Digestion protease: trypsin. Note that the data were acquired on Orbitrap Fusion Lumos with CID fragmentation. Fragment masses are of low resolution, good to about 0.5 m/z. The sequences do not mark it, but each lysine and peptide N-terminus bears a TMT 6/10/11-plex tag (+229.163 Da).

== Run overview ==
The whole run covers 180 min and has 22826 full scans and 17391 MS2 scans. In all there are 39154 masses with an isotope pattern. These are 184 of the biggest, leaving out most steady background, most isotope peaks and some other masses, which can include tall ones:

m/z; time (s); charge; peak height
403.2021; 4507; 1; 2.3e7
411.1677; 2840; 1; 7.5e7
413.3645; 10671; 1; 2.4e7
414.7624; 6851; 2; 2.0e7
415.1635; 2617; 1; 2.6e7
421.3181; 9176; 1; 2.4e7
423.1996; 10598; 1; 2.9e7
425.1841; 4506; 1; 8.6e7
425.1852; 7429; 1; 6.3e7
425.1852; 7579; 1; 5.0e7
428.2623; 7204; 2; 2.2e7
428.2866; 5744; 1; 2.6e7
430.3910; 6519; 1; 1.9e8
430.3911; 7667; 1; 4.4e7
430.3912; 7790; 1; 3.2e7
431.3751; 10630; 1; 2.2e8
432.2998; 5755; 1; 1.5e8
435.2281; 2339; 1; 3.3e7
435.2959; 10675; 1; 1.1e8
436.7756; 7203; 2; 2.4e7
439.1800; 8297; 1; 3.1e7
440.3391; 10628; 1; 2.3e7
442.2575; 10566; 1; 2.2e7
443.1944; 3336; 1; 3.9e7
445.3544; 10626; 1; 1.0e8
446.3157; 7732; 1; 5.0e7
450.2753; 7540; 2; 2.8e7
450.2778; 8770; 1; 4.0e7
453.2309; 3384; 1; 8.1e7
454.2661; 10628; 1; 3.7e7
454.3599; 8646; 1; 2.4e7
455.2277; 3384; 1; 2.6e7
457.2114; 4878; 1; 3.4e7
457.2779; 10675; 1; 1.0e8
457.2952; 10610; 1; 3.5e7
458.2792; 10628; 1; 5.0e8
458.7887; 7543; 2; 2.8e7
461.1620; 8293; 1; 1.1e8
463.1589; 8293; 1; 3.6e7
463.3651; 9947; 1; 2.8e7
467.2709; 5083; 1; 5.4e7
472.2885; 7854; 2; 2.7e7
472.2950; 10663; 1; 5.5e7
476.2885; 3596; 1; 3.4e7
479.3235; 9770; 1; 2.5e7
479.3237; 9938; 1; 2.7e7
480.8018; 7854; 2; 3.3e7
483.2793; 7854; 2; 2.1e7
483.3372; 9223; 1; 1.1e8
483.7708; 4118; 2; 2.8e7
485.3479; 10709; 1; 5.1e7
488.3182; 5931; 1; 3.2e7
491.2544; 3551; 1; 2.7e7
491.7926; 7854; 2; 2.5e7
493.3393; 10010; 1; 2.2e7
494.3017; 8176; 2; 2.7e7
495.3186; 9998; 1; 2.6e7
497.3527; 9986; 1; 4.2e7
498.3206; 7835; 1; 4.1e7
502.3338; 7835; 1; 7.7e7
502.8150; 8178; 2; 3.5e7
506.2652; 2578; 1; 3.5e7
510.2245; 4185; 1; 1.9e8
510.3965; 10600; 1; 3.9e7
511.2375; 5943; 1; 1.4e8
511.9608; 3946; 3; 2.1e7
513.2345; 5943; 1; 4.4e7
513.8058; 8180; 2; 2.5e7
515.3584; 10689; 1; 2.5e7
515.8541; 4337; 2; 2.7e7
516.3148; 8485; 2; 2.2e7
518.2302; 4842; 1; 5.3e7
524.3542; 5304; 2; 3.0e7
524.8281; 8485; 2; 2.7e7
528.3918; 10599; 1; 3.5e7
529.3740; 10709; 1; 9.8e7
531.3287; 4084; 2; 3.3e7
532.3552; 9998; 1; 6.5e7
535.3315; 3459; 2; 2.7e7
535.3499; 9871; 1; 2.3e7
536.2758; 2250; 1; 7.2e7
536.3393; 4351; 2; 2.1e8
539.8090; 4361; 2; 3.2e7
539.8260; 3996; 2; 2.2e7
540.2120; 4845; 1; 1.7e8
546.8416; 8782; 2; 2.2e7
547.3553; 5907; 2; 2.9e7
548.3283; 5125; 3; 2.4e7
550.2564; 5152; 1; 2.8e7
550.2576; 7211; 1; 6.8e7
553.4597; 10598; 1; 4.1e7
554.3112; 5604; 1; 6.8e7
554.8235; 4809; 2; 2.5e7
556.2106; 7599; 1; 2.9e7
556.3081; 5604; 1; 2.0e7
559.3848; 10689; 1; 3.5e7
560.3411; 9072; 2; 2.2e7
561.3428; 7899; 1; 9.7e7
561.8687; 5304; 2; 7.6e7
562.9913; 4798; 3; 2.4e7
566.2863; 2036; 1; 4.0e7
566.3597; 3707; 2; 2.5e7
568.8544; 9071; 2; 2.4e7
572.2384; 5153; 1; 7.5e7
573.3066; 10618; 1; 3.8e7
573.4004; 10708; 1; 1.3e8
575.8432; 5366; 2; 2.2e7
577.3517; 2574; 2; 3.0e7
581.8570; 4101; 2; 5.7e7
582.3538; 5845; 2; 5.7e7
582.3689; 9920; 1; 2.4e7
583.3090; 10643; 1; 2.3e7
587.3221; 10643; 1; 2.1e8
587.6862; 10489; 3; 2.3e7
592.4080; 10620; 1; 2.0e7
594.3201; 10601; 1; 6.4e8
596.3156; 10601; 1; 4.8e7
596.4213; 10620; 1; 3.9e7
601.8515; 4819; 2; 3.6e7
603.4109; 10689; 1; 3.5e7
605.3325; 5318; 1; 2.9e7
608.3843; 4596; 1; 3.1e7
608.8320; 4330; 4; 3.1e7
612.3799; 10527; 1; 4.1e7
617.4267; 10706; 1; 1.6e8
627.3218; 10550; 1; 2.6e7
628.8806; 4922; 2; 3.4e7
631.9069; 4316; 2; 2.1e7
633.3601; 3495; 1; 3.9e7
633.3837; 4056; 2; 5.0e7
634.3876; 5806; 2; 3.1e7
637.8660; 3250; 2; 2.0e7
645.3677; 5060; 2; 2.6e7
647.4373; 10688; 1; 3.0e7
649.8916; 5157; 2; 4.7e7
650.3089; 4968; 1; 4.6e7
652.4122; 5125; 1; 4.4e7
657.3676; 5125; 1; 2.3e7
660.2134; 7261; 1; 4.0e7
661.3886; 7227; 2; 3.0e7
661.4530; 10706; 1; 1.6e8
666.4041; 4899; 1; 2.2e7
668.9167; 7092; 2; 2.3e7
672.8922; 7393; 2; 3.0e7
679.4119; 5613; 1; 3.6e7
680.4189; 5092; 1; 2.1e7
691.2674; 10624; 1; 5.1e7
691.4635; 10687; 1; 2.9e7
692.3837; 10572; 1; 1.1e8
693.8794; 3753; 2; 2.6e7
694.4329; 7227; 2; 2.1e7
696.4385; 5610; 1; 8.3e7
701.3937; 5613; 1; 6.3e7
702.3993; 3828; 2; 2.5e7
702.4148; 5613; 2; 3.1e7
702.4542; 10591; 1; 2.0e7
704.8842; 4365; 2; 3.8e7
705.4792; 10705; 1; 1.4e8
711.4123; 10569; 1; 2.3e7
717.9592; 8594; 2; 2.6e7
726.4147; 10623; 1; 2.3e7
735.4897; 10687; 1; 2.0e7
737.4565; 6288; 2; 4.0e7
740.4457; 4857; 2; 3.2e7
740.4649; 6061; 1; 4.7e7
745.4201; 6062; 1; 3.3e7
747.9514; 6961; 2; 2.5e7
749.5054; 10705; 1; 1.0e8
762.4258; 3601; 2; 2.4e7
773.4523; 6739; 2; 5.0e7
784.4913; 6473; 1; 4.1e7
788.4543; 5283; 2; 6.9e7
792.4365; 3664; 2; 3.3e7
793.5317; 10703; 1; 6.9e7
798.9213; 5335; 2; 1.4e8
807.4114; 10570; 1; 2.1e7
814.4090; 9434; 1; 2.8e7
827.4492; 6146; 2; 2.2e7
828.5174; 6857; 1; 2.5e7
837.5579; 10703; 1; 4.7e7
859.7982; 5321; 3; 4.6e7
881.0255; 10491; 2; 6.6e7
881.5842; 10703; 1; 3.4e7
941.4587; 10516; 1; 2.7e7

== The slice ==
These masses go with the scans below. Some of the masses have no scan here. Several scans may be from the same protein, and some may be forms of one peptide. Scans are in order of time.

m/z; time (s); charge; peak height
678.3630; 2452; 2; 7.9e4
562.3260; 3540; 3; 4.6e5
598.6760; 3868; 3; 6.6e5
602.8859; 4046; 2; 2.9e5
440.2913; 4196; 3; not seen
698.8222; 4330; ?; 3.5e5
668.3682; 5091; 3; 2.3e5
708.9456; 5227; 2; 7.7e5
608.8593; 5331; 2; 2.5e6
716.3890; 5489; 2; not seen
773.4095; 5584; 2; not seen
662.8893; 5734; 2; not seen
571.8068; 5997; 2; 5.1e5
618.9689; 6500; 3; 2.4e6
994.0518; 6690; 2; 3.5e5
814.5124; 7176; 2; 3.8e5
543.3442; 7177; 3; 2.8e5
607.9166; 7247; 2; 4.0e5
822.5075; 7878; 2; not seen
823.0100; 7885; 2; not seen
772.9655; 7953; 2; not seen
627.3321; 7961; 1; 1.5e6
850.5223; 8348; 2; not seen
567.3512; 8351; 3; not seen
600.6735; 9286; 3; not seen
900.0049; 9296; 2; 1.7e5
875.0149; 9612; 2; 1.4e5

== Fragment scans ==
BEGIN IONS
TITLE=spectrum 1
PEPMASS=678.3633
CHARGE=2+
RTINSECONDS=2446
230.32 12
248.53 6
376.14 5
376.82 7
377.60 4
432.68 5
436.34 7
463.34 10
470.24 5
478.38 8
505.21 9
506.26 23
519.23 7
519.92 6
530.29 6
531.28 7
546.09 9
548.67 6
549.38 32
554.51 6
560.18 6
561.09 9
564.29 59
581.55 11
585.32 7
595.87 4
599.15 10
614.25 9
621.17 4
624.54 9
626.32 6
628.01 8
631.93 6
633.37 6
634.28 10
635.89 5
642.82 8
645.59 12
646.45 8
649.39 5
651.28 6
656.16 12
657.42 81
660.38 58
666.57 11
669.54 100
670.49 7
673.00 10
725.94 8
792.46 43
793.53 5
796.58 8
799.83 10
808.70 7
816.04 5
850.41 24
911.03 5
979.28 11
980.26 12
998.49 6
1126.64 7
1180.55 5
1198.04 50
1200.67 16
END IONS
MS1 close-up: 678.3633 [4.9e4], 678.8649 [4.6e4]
Interpretation: FEGNDTSK (probable)
Fragment assignments:
y1	376.14
y2	463.34
y3	564.29
y6	850.41
y7	979.28
b2	506.26
b5	792.46
b7	980.26
b4-NH3	660.38
a2	478.38
a4	649.39
precursor-H2O++	669.54

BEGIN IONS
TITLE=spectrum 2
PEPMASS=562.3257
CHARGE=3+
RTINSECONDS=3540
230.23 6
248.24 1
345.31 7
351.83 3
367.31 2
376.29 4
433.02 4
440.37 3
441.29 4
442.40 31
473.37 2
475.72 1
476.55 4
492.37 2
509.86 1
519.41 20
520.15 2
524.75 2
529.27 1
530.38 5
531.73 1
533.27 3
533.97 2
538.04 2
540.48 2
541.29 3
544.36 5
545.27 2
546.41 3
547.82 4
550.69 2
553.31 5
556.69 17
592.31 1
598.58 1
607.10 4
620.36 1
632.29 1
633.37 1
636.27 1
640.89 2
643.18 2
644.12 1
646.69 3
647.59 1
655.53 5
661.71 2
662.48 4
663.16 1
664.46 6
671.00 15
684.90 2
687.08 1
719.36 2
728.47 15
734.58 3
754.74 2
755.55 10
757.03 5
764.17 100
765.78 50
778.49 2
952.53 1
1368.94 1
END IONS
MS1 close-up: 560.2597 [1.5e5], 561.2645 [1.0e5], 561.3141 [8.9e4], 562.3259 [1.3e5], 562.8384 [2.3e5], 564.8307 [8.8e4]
Interpretation: DQFNSMKK (secure)
Fragment assignments:
y1	376.29
y3++	433.02
y5++	533.27
y6++	607.10
y7++	671.00
b1	345.31
b2	473.37
b4	734.58
b7++	655.53
precursor-H2O+++	556.69

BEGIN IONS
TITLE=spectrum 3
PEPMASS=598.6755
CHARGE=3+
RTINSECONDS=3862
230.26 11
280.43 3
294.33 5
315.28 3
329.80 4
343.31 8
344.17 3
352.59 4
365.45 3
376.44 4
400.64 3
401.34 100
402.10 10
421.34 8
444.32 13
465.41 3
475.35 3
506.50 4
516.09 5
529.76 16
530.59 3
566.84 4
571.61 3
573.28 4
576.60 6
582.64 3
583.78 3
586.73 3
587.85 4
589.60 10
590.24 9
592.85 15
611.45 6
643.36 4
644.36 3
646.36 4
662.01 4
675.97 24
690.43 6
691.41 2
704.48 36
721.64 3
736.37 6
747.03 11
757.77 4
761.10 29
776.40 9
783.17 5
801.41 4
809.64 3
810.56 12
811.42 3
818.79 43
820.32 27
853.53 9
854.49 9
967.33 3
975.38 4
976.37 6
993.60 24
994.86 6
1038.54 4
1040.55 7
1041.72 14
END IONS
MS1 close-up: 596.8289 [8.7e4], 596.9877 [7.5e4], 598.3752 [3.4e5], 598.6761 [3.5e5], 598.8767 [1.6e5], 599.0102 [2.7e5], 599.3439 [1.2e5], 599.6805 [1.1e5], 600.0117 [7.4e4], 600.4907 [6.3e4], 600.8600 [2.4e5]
Interpretation: KVDQEYEGIVR (secure)
Fragment assignments:
y4	444.32
y5	573.28
y6	736.37
y8	993.60
b3++	401.34
b5++	529.76
b6++	611.45
b7++	675.97
b8++	704.48
b9++	761.10
b10++	810.56
precursor-H2O+++	592.85

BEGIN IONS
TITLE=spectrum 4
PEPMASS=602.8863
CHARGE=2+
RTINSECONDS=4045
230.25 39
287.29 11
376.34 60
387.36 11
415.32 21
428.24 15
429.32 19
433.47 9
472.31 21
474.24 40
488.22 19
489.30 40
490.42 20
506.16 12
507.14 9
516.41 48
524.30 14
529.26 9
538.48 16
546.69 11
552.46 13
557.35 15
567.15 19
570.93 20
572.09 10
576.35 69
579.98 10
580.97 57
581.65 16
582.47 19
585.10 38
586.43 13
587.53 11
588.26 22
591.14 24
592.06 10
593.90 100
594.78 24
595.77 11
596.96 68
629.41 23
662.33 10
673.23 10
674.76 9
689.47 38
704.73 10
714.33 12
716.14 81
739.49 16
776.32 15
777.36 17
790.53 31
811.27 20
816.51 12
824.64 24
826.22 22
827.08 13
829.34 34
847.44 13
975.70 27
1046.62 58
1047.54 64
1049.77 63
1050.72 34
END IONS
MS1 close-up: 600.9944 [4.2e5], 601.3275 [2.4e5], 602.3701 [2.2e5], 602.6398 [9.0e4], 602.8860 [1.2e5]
Interpretation: GQTLSLK (secure)
Fragment assignments:
y1	376.34
y2	489.30
y3	576.35
y4	689.47
y5	790.53
b1	287.29
b2	415.32
b3	516.41
b4	629.41
y2-NH3	472.31
a3	488.22
precursor-H2O++	593.90

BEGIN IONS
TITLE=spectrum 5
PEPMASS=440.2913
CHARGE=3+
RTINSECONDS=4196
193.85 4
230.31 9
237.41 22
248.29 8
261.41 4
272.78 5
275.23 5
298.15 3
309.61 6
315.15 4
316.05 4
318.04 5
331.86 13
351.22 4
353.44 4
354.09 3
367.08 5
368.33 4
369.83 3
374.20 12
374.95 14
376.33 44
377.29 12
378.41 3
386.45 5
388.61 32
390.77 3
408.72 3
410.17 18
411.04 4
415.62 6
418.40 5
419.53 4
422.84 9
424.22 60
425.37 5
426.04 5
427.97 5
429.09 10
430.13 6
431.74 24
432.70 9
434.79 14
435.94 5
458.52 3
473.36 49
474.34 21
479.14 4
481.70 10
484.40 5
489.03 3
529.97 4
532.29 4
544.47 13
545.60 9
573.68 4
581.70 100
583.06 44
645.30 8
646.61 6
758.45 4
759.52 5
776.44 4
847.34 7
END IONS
Interpretation: RYILAPK (probable)
Fragment assignments:
y1	376.33
y2	473.36
y2++	237.41
y3	544.47
b3++	331.86
b4++	388.61
b5++	424.22
y1 iso1	377.29
y2 iso1	474.34

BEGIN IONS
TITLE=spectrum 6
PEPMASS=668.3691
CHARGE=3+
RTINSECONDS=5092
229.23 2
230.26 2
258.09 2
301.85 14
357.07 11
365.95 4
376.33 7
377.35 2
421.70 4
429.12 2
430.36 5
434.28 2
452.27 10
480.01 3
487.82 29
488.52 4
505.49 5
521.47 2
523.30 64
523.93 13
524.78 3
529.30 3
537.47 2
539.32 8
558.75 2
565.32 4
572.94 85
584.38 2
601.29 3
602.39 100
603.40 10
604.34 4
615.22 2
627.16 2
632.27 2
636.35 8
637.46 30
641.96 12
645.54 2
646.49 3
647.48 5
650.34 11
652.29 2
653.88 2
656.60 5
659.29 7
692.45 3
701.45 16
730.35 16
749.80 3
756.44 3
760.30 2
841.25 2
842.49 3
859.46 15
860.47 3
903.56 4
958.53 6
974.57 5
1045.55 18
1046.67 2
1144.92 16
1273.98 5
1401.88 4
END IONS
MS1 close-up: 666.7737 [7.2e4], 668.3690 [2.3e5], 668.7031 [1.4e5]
Interpretation: GEILGGM(ox)AAVEQPEK (secure)
Fragment assignments:
y1	376.33
y2	505.49
y3	602.39
y3++	301.85
y4	730.35
y4++	365.95
y5	859.46
y5++	430.36
y6	958.53
y6++	480.01
b3	529.30
b6	756.44
b7	903.56
b7++	452.27
b8	974.57
b8++	487.82
b9	1045.55
b9++	523.30
b10	1144.92
b10++	572.94
b11++	637.46
b12	1401.88
b12++	701.45
b13++	749.80
y5-NH3	842.49
b12-H2O++	692.45
y1 iso1	377.35
y3 iso1	603.40
y5 iso1	860.47
b9 iso1	1046.67

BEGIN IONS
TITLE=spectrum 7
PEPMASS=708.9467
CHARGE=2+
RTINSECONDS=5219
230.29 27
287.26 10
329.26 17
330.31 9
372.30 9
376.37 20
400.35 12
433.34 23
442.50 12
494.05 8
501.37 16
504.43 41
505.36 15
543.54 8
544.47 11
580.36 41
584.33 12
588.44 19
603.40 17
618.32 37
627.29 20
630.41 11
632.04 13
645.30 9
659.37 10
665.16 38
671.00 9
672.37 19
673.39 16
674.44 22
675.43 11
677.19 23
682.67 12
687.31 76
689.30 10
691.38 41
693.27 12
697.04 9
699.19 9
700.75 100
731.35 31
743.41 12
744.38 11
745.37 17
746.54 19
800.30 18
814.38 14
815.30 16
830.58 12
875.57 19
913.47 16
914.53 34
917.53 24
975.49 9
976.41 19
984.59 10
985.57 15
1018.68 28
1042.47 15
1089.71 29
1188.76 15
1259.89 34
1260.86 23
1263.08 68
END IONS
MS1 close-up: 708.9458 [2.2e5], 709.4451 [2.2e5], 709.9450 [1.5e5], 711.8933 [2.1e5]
Interpretation: VLTEAAVAGK (secure)
Fragment assignments:
y1	376.37
y2	433.34
y3	504.43
y4	603.40
y5	674.44
y6	745.37
y8	975.49
b1	329.26
b2	442.50
b3	543.54
b4	672.37
b5	743.41
b6	814.38
b7	913.47
b8	984.59
y3 iso1	505.36
y5 iso1	675.43

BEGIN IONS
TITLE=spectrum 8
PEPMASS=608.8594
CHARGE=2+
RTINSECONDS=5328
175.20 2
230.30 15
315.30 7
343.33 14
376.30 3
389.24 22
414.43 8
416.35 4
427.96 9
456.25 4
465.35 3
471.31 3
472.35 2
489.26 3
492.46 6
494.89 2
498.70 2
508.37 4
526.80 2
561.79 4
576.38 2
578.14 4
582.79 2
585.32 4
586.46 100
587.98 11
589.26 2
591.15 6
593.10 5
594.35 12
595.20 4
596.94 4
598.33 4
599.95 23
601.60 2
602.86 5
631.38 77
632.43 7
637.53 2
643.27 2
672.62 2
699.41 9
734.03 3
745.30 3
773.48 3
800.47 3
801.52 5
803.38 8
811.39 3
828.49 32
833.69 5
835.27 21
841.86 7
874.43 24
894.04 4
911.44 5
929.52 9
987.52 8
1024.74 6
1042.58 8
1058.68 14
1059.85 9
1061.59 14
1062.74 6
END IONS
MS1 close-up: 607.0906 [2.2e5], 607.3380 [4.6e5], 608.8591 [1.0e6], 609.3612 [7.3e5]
Interpretation: LAGDLETLR (secure)
Fragment assignments:
y1	175.20
y3	389.24
y5	631.38
y7	803.38
y8	874.43
b1	343.33
b2	414.43
b3	471.31
b4	586.46
b5	699.41
b6	828.49
b7	929.52
b8	1042.58
b7-H2O	911.44
a1	315.30
a6	800.47
precursor-H2O++	599.95
y5 iso1	632.43

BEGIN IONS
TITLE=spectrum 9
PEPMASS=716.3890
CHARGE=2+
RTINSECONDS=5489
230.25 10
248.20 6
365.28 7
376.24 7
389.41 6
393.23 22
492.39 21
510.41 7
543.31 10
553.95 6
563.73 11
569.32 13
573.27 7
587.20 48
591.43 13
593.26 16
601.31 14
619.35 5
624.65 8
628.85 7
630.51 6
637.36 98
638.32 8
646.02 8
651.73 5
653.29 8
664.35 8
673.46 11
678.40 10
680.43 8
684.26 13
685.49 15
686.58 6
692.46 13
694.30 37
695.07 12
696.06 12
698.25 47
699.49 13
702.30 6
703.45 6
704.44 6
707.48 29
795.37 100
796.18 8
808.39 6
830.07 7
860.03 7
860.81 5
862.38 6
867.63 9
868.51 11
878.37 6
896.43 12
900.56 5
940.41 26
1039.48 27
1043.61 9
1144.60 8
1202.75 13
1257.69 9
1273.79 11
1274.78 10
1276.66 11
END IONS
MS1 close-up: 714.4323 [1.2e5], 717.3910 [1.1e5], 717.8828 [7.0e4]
Interpretation: YVTSDTFTLR (secure)
Fragment assignments:
y3	389.41
y5	637.36
y8	940.41
y9	1039.48
b1	393.23
b2	492.39
b3	593.26
b4	680.43
b5	795.37
b6	896.43
b7	1043.61
b8	1144.60
b9	1257.69
y5-H2O	619.35
b6-H2O	878.37
a1	365.28
precursor-H2O++	707.48
y5 iso1	638.32
b5 iso1	796.18

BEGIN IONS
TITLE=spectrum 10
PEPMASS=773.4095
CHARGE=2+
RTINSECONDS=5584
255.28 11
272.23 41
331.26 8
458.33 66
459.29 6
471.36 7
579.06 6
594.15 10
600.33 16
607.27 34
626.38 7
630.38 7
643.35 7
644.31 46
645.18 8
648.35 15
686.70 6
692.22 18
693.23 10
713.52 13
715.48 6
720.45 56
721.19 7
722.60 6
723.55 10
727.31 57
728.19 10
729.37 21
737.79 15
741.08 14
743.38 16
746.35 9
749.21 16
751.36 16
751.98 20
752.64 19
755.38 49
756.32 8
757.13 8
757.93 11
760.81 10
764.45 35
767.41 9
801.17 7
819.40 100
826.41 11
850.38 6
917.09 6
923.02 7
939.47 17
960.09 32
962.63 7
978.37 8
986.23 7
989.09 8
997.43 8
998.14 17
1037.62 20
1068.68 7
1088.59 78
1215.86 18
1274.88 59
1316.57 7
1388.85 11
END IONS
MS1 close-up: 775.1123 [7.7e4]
Interpretation: TFELVPGDGEPR (secure)
Fragment assignments:
y2	272.23
y4	458.33
y6	630.38
y7	727.31
y8	826.41
y9	939.47
y10	1068.68
y11	1215.86
b1	331.26
b3	607.27
b4	720.45
b5	819.40
b8	1088.59
b10	1274.88
y2-NH3	255.28
precursor-H2O++	764.45
y4 iso1	459.29
y7 iso1	728.19

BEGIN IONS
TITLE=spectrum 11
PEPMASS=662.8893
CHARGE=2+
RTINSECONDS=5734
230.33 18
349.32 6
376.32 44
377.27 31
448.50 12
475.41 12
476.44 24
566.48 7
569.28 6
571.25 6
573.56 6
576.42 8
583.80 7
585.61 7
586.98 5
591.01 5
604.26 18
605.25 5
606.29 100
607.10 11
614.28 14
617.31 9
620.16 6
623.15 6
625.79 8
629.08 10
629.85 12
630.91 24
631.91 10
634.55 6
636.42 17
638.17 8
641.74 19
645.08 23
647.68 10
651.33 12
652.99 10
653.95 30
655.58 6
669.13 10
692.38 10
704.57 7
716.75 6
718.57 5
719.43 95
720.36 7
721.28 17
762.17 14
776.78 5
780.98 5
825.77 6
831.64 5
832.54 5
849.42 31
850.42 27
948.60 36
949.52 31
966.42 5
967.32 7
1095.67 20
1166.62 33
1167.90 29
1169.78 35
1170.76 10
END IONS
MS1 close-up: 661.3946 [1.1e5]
Interpretation: FVQDMVK (secure)
Fragment assignments:
y1	376.32
y2	475.41
y3	606.29
y5	849.42
y6	948.60
b2	476.44
b3	604.26
b4	719.43
a1	349.32
a3	576.42
precursor-H2O++	653.95
b3 iso1	605.25
y3 iso1	607.10
b4 iso1	720.36

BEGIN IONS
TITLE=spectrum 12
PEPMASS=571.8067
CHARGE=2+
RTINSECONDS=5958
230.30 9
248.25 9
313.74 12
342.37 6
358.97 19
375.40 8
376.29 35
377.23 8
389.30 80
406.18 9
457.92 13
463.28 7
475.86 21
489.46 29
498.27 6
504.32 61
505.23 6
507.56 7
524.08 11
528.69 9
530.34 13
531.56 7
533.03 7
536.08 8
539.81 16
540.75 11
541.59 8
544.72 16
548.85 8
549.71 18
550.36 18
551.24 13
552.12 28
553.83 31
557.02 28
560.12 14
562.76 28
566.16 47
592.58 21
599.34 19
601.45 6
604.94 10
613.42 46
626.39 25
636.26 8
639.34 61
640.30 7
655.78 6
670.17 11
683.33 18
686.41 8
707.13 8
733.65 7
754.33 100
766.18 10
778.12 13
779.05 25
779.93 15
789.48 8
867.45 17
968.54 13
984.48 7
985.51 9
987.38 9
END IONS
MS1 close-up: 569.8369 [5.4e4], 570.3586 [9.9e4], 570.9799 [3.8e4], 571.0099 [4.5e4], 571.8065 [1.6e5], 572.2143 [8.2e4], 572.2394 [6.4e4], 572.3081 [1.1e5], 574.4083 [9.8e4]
Interpretation: FFDDLTR (secure)
Fragment assignments:
y3	389.30
y4	504.32
b1	377.23
b3	639.34
b4	754.33
b5	867.45
b6	968.54
precursor-H2O++	562.76
y4 iso1	505.23
b3 iso1	640.30

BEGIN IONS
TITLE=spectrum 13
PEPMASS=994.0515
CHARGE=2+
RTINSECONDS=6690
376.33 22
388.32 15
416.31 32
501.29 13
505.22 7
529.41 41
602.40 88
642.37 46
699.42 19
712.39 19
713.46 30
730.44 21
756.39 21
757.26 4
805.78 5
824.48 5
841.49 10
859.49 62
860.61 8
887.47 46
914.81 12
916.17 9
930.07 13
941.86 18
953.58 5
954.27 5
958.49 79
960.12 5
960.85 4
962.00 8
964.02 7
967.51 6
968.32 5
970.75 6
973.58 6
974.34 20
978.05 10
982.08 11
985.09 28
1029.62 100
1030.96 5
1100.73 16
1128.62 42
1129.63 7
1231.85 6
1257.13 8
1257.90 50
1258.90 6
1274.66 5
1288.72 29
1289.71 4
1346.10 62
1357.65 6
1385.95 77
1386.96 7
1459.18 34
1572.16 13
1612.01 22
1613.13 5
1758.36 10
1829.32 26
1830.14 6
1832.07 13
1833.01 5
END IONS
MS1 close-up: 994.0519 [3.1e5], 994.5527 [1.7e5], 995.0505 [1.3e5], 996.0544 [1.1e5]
Compared with scan 6, the neutral mass is about 16.00 Da lighter. Shared peaks include scan 6's b3, b6, y1, y2, y3, y4 and y5. Shifted by that mass: that scan's b7 to 887.47, b10 to 1128.62, b12 to 1385.95.
Interpretation: GEILGGMAAVEQPEK (secure)
Fragment assignments:
y1	376.33
y2	505.22
y3	602.40
y4	730.44
y5	859.49
y7	1029.62
y8	1100.73
y9	1231.85
y10	1288.72
y11	1346.10
y12	1459.18
y13	1572.16
b2	416.31
b3	529.41
b4	642.37
b5	699.42
b6	756.39
b7	887.47
b10	1128.62
b11	1257.90
b12	1385.95
b14	1612.01
y4-H2O	712.39
y4-NH3	713.46
y5-H2O	841.49
a2	388.32
a3	501.29
a12	1357.65
y6 or b8	958.49
precursor-H2O++	985.09
b6 iso1	757.26
y5 iso1	860.61
b10 iso1	1129.63
b11 iso1	1258.90
y10 iso1	1289.71
b12 iso1	1386.96
b14 iso1	1613.13

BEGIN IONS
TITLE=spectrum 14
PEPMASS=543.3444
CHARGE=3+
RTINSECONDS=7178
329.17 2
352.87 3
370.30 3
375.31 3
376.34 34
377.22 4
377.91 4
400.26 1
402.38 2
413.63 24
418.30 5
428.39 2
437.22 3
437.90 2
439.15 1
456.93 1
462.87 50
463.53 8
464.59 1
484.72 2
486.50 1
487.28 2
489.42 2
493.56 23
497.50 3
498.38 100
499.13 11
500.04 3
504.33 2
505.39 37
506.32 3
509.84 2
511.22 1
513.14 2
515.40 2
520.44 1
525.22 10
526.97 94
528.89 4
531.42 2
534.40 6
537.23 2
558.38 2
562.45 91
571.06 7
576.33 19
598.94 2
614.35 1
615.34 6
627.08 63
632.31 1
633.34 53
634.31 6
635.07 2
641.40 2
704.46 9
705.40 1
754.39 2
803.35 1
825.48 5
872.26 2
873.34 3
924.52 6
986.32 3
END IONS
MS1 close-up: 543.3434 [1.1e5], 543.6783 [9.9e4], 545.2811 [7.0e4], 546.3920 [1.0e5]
Interpretation: QVAILAVAGAEK (secure)
Fragment assignments:
y1	376.34
y2	505.39
y3	576.33
y4	633.34
y5	704.46
y6++	402.38
b4	641.40
b5	754.39
b6	825.48
b6++	413.63
b7	924.52
b7++	462.87
b8++	498.38
b9++	526.97
b10++	562.45
b11++	627.08
y2-H2O	487.28
y4-H2O	615.34
y1 iso1	377.22
y2 iso1	506.32
y4 iso1	634.31
y5 iso1	705.40

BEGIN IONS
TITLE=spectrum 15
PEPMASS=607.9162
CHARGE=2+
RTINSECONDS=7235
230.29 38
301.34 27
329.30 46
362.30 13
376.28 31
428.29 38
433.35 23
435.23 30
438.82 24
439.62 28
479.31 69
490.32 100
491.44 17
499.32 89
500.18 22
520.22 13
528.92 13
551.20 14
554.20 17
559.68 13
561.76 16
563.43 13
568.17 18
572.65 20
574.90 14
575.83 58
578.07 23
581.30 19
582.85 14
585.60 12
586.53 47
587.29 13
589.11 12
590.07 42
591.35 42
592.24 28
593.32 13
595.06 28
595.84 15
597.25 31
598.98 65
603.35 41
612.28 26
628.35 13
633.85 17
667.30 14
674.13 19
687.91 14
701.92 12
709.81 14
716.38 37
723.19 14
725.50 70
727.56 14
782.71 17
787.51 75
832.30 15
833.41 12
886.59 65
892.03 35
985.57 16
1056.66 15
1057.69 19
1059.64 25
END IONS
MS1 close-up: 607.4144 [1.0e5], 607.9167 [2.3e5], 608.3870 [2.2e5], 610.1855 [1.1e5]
Interpretation: VVALLGGK (secure)
Fragment assignments:
y1	376.28
y2	433.35
y3	490.32
y4	603.35
y5	716.38
y6	787.51
y7	886.59
b1	329.30
b2	428.29
b3	499.32
b4	612.28
b5	725.50
precursor-H2O++	598.98
y3 iso1	491.44
b3 iso1	500.18

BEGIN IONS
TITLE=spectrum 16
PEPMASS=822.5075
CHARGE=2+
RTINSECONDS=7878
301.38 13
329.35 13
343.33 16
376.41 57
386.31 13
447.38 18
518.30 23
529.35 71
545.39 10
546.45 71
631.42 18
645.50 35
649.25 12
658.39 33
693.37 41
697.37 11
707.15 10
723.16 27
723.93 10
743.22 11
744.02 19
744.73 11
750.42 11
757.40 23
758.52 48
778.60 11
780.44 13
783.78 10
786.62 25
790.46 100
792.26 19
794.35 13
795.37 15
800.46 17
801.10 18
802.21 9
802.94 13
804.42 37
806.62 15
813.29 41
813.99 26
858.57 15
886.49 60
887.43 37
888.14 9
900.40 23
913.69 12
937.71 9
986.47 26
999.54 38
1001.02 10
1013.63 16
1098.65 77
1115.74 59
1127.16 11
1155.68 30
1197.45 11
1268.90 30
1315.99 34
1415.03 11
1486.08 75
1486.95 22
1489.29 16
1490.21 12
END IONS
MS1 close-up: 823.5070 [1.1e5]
Interpretation: LADSGLNIIAAK (secure)
Fragment assignments:
y1	376.41
y2	447.38
y3	518.30
y4	631.42
y5	744.73
y6	858.57
y9	1115.74
b1	343.33
b3	529.35
b6	786.62
b7	900.40
b8	1013.63
b11	1268.90
a2	386.31
a5	645.50
precursor-H2O++	813.29

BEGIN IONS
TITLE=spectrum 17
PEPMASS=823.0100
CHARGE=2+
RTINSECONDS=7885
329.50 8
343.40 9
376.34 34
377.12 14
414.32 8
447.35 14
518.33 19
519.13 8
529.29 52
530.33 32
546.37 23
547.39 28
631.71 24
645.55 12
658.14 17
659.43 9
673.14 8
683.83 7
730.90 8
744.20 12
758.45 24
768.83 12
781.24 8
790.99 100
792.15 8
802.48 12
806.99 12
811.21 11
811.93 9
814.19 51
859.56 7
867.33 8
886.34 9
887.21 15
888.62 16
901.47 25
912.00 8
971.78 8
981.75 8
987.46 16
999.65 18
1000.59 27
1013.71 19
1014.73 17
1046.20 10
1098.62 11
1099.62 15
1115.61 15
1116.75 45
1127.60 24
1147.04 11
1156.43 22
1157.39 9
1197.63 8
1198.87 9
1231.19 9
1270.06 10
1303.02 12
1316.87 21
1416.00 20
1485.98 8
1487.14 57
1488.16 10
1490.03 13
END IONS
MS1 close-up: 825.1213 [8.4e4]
Relative to scan 16, this peptide measures about 1.00 Da heavier. The peaks in common include that scan's b1, b3, y1, y2 and y3.
Interpretation: LADSGLN(deam)IIAAK (favoured); or LADSGLNIIAAK selected as M+1 (outside chance)
The 1 Da shift has two readings: isotope or deamidation.
Fragment assignments, assuming the first:
y1	376.34
y2	447.35
y3	518.33
y6	859.56
y9	1116.75
b1	343.40
b2	414.32
b3	529.29
b7	901.47
b9	1127.60
a6	758.45
precursor-H2O++	814.19
y3 iso1	519.13

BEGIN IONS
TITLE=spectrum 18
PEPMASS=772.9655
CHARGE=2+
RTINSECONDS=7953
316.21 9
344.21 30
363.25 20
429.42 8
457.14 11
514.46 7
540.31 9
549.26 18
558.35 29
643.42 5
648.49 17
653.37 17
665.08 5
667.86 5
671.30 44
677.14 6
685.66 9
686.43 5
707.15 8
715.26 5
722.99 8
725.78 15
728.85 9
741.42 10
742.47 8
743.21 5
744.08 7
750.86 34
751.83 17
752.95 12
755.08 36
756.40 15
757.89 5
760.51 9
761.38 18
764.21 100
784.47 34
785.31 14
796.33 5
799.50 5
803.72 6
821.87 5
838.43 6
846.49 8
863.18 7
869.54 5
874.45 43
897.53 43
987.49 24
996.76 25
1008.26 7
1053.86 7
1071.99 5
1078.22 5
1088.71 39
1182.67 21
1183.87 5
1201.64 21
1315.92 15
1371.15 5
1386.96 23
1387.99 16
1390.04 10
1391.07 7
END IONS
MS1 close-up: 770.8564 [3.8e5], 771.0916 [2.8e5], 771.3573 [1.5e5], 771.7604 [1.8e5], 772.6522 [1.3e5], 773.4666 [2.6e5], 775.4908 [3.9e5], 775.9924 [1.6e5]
Interpretation: NLTILIVGETSR (secure)
Fragment assignments:
y3	363.25
y5	549.26
y6	648.49
y7	761.38
y8	874.45
y9	987.49
y10	1088.71
y11	1201.64
b1	344.21
b2	457.14
b3	558.35
b4	671.30
b5	784.47
b6	897.53
b7	996.76
b9	1182.67
b3-H2O	540.31
b4-H2O	653.37
a1	316.21
a2	429.42
a4	643.42
a5	756.40
a6	869.54
precursor-H2O++	764.21
b5 iso1	785.31

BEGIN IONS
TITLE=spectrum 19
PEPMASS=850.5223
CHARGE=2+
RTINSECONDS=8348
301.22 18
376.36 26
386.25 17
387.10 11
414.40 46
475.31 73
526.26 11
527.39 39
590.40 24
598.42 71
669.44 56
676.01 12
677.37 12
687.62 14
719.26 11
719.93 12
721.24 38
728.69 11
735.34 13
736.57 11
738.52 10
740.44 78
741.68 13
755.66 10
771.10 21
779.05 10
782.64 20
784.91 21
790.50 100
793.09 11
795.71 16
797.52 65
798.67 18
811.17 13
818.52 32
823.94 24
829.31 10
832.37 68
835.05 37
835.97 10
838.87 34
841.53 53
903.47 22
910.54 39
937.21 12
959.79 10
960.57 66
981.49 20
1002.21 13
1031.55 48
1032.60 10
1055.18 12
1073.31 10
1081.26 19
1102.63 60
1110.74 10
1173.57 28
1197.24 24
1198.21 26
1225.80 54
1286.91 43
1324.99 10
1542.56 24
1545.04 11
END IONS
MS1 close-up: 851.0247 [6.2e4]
Interpretation: AILAAAGIAEN(deam)VK (secure)
Fragment assignments:
y1	376.36
y2	475.31
y3	590.40
y5	790.50
y6	903.47
y7	960.57
y8	1031.55
y9	1102.63
y10	1173.57
y11	1286.91
b1	301.22
b2	414.40
b3	527.39
b4	598.42
b5	669.44
b6	740.44
b7	797.52
b8	910.54
b9	981.49
b10	1110.74
b11	1225.80
a2	386.25
precursor-H2O++	841.53
b7 iso1	798.67
y8 iso1	1032.60

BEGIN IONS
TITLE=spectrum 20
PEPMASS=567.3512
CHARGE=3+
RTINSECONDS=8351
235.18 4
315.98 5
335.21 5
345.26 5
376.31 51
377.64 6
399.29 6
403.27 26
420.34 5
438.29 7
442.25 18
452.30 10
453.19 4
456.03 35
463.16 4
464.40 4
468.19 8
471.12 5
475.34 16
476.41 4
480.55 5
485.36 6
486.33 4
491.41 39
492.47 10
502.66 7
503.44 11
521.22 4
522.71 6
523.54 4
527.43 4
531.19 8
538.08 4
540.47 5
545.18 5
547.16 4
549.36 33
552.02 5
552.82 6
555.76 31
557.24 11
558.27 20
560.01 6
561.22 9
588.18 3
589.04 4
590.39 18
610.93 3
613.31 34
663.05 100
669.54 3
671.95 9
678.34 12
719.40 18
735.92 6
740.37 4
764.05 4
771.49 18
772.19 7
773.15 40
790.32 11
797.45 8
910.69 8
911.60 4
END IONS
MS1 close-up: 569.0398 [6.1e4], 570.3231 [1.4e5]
Same neutral mass as scan 19, in a different charge state and at about the same time. The peaks in common include that scan's b3, b5, b7, b8, y1, y2, y3 and y5.
Interpretation: AILAAAGIAEN(deam)VK (secure)
Fragment assignments:
y1	376.31
y2	475.34
y3	590.39
y4	719.40
y5	790.32
y6++	452.30
y9++	552.02
b3	527.43
b5	669.54
b7	797.45
b7++	399.29
b8	910.69
b8++	456.03
b9++	491.41
b10++	555.76
b11++	613.31
b12++	663.05
y2 iso1	476.41
b8 iso1	911.60

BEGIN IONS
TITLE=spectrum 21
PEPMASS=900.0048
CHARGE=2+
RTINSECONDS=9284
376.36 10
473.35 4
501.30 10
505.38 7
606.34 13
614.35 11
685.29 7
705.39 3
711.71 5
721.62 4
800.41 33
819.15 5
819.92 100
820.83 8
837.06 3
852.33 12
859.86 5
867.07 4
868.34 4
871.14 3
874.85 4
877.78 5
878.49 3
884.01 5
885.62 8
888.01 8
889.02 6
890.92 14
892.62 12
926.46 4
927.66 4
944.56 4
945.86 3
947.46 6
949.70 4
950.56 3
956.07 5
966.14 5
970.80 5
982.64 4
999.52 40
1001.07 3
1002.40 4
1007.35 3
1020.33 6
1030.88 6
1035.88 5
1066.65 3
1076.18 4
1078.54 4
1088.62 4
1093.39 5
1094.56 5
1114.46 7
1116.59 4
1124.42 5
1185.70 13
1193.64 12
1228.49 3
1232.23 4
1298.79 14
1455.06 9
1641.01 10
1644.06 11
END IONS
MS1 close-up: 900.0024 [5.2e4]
Interpretation: DGVIADFFVTEK (secure)
Fragment assignments:
y1	376.36
y2	505.38
y3	606.34
y4	705.39
y5	852.33
y6	999.52
y7	1114.46
y8	1185.70
y9	1298.79
y11	1455.06
b3	501.30
b4	614.35
b5	685.29
b6	800.41
b7	947.46
b8	1094.56
b9	1193.64
y6-NH3	982.64
a3	473.35
a8	1066.65
precursor-H2O++	890.92

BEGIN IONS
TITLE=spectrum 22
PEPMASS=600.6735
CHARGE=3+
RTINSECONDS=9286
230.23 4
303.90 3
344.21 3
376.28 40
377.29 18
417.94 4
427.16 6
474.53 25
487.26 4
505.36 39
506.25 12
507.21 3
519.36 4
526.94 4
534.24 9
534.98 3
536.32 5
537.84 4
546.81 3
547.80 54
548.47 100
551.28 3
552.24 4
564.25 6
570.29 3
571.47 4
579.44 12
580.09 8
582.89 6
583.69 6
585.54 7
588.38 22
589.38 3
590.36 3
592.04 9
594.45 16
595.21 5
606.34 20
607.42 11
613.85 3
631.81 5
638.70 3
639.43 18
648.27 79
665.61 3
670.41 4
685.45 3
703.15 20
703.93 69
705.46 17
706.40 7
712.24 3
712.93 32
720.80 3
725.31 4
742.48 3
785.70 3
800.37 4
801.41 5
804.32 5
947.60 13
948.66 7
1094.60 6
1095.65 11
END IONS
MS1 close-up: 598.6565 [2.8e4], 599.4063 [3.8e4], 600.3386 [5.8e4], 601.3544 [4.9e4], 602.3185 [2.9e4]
Interpretation: DGVIADFFVTEK selected as M+1 (secure)
Fragment assignments:
y1	376.28
y2	505.36
y3	606.34
y4	705.46
b5	685.45
b6	800.37
b7	947.60
b7++	474.53
b8	1094.60
b8++	547.80
b10++	648.27
y3-H2O or b9-H2O++	588.38
precursor-H2O+++	594.45
y2 iso1	506.25
y3 iso1	607.42
y4 iso1	706.40
b7 iso1	948.66

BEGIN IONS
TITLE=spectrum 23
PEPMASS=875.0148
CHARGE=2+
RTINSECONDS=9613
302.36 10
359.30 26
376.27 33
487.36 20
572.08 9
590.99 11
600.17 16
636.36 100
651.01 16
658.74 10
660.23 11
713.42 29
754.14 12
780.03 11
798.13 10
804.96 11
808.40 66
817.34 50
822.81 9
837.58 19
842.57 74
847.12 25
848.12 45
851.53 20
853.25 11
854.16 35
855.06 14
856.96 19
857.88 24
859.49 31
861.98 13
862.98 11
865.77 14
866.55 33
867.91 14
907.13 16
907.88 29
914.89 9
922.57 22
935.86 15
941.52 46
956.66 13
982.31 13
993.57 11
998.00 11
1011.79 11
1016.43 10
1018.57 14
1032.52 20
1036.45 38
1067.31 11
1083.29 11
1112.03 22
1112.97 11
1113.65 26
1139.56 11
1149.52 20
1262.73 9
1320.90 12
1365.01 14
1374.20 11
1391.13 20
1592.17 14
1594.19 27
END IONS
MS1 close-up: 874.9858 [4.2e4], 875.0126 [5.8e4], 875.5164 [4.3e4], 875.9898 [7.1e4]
Interpretation: EQLLEVGDFLK (secure)
Fragment assignments:
y1	376.27
y3	636.36
y5	808.40
y7	1036.45
y8	1149.52
y9	1262.73
b1	359.30
b2	487.36
b3	600.17
b4	713.42
b5	842.57
b6	941.52
b8	1113.65
y7-H2O	1018.57

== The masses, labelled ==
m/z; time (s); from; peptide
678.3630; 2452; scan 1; FEGNDTSK
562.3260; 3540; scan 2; DQFNSMKK
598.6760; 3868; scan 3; KVDQEYEGIVR
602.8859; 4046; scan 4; GQTLSLK
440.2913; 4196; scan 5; RYILAPK
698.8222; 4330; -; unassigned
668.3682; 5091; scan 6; GEILGGM(ox)AAVEQPEK
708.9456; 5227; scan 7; VLTEAAVAGK
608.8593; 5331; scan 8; LAGDLETLR
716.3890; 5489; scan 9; YVTSDTFTLR
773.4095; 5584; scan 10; TFELVPGDGEPR
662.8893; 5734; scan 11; FVQDMVK
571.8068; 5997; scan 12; FFDDLTR
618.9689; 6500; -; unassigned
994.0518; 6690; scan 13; GEILGGMAAVEQPEK
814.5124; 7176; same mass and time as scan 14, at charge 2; QVAILAVAGAEK
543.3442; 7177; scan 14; QVAILAVAGAEK
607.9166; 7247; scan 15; VVALLGGK
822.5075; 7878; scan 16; LADSGLNIIAAK
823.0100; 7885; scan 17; LADSGLN(deam)IIAAK (uncertain)
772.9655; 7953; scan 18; NLTILIVGETSR
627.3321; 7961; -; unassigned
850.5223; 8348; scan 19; AILAAAGIAEN(deam)VK
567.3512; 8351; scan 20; AILAAAGIAEN(deam)VK
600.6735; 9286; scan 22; DGVIADFFVTEK selected as M+1
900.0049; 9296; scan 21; DGVIADFFVTEK
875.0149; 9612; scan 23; EQLLEVGDFLK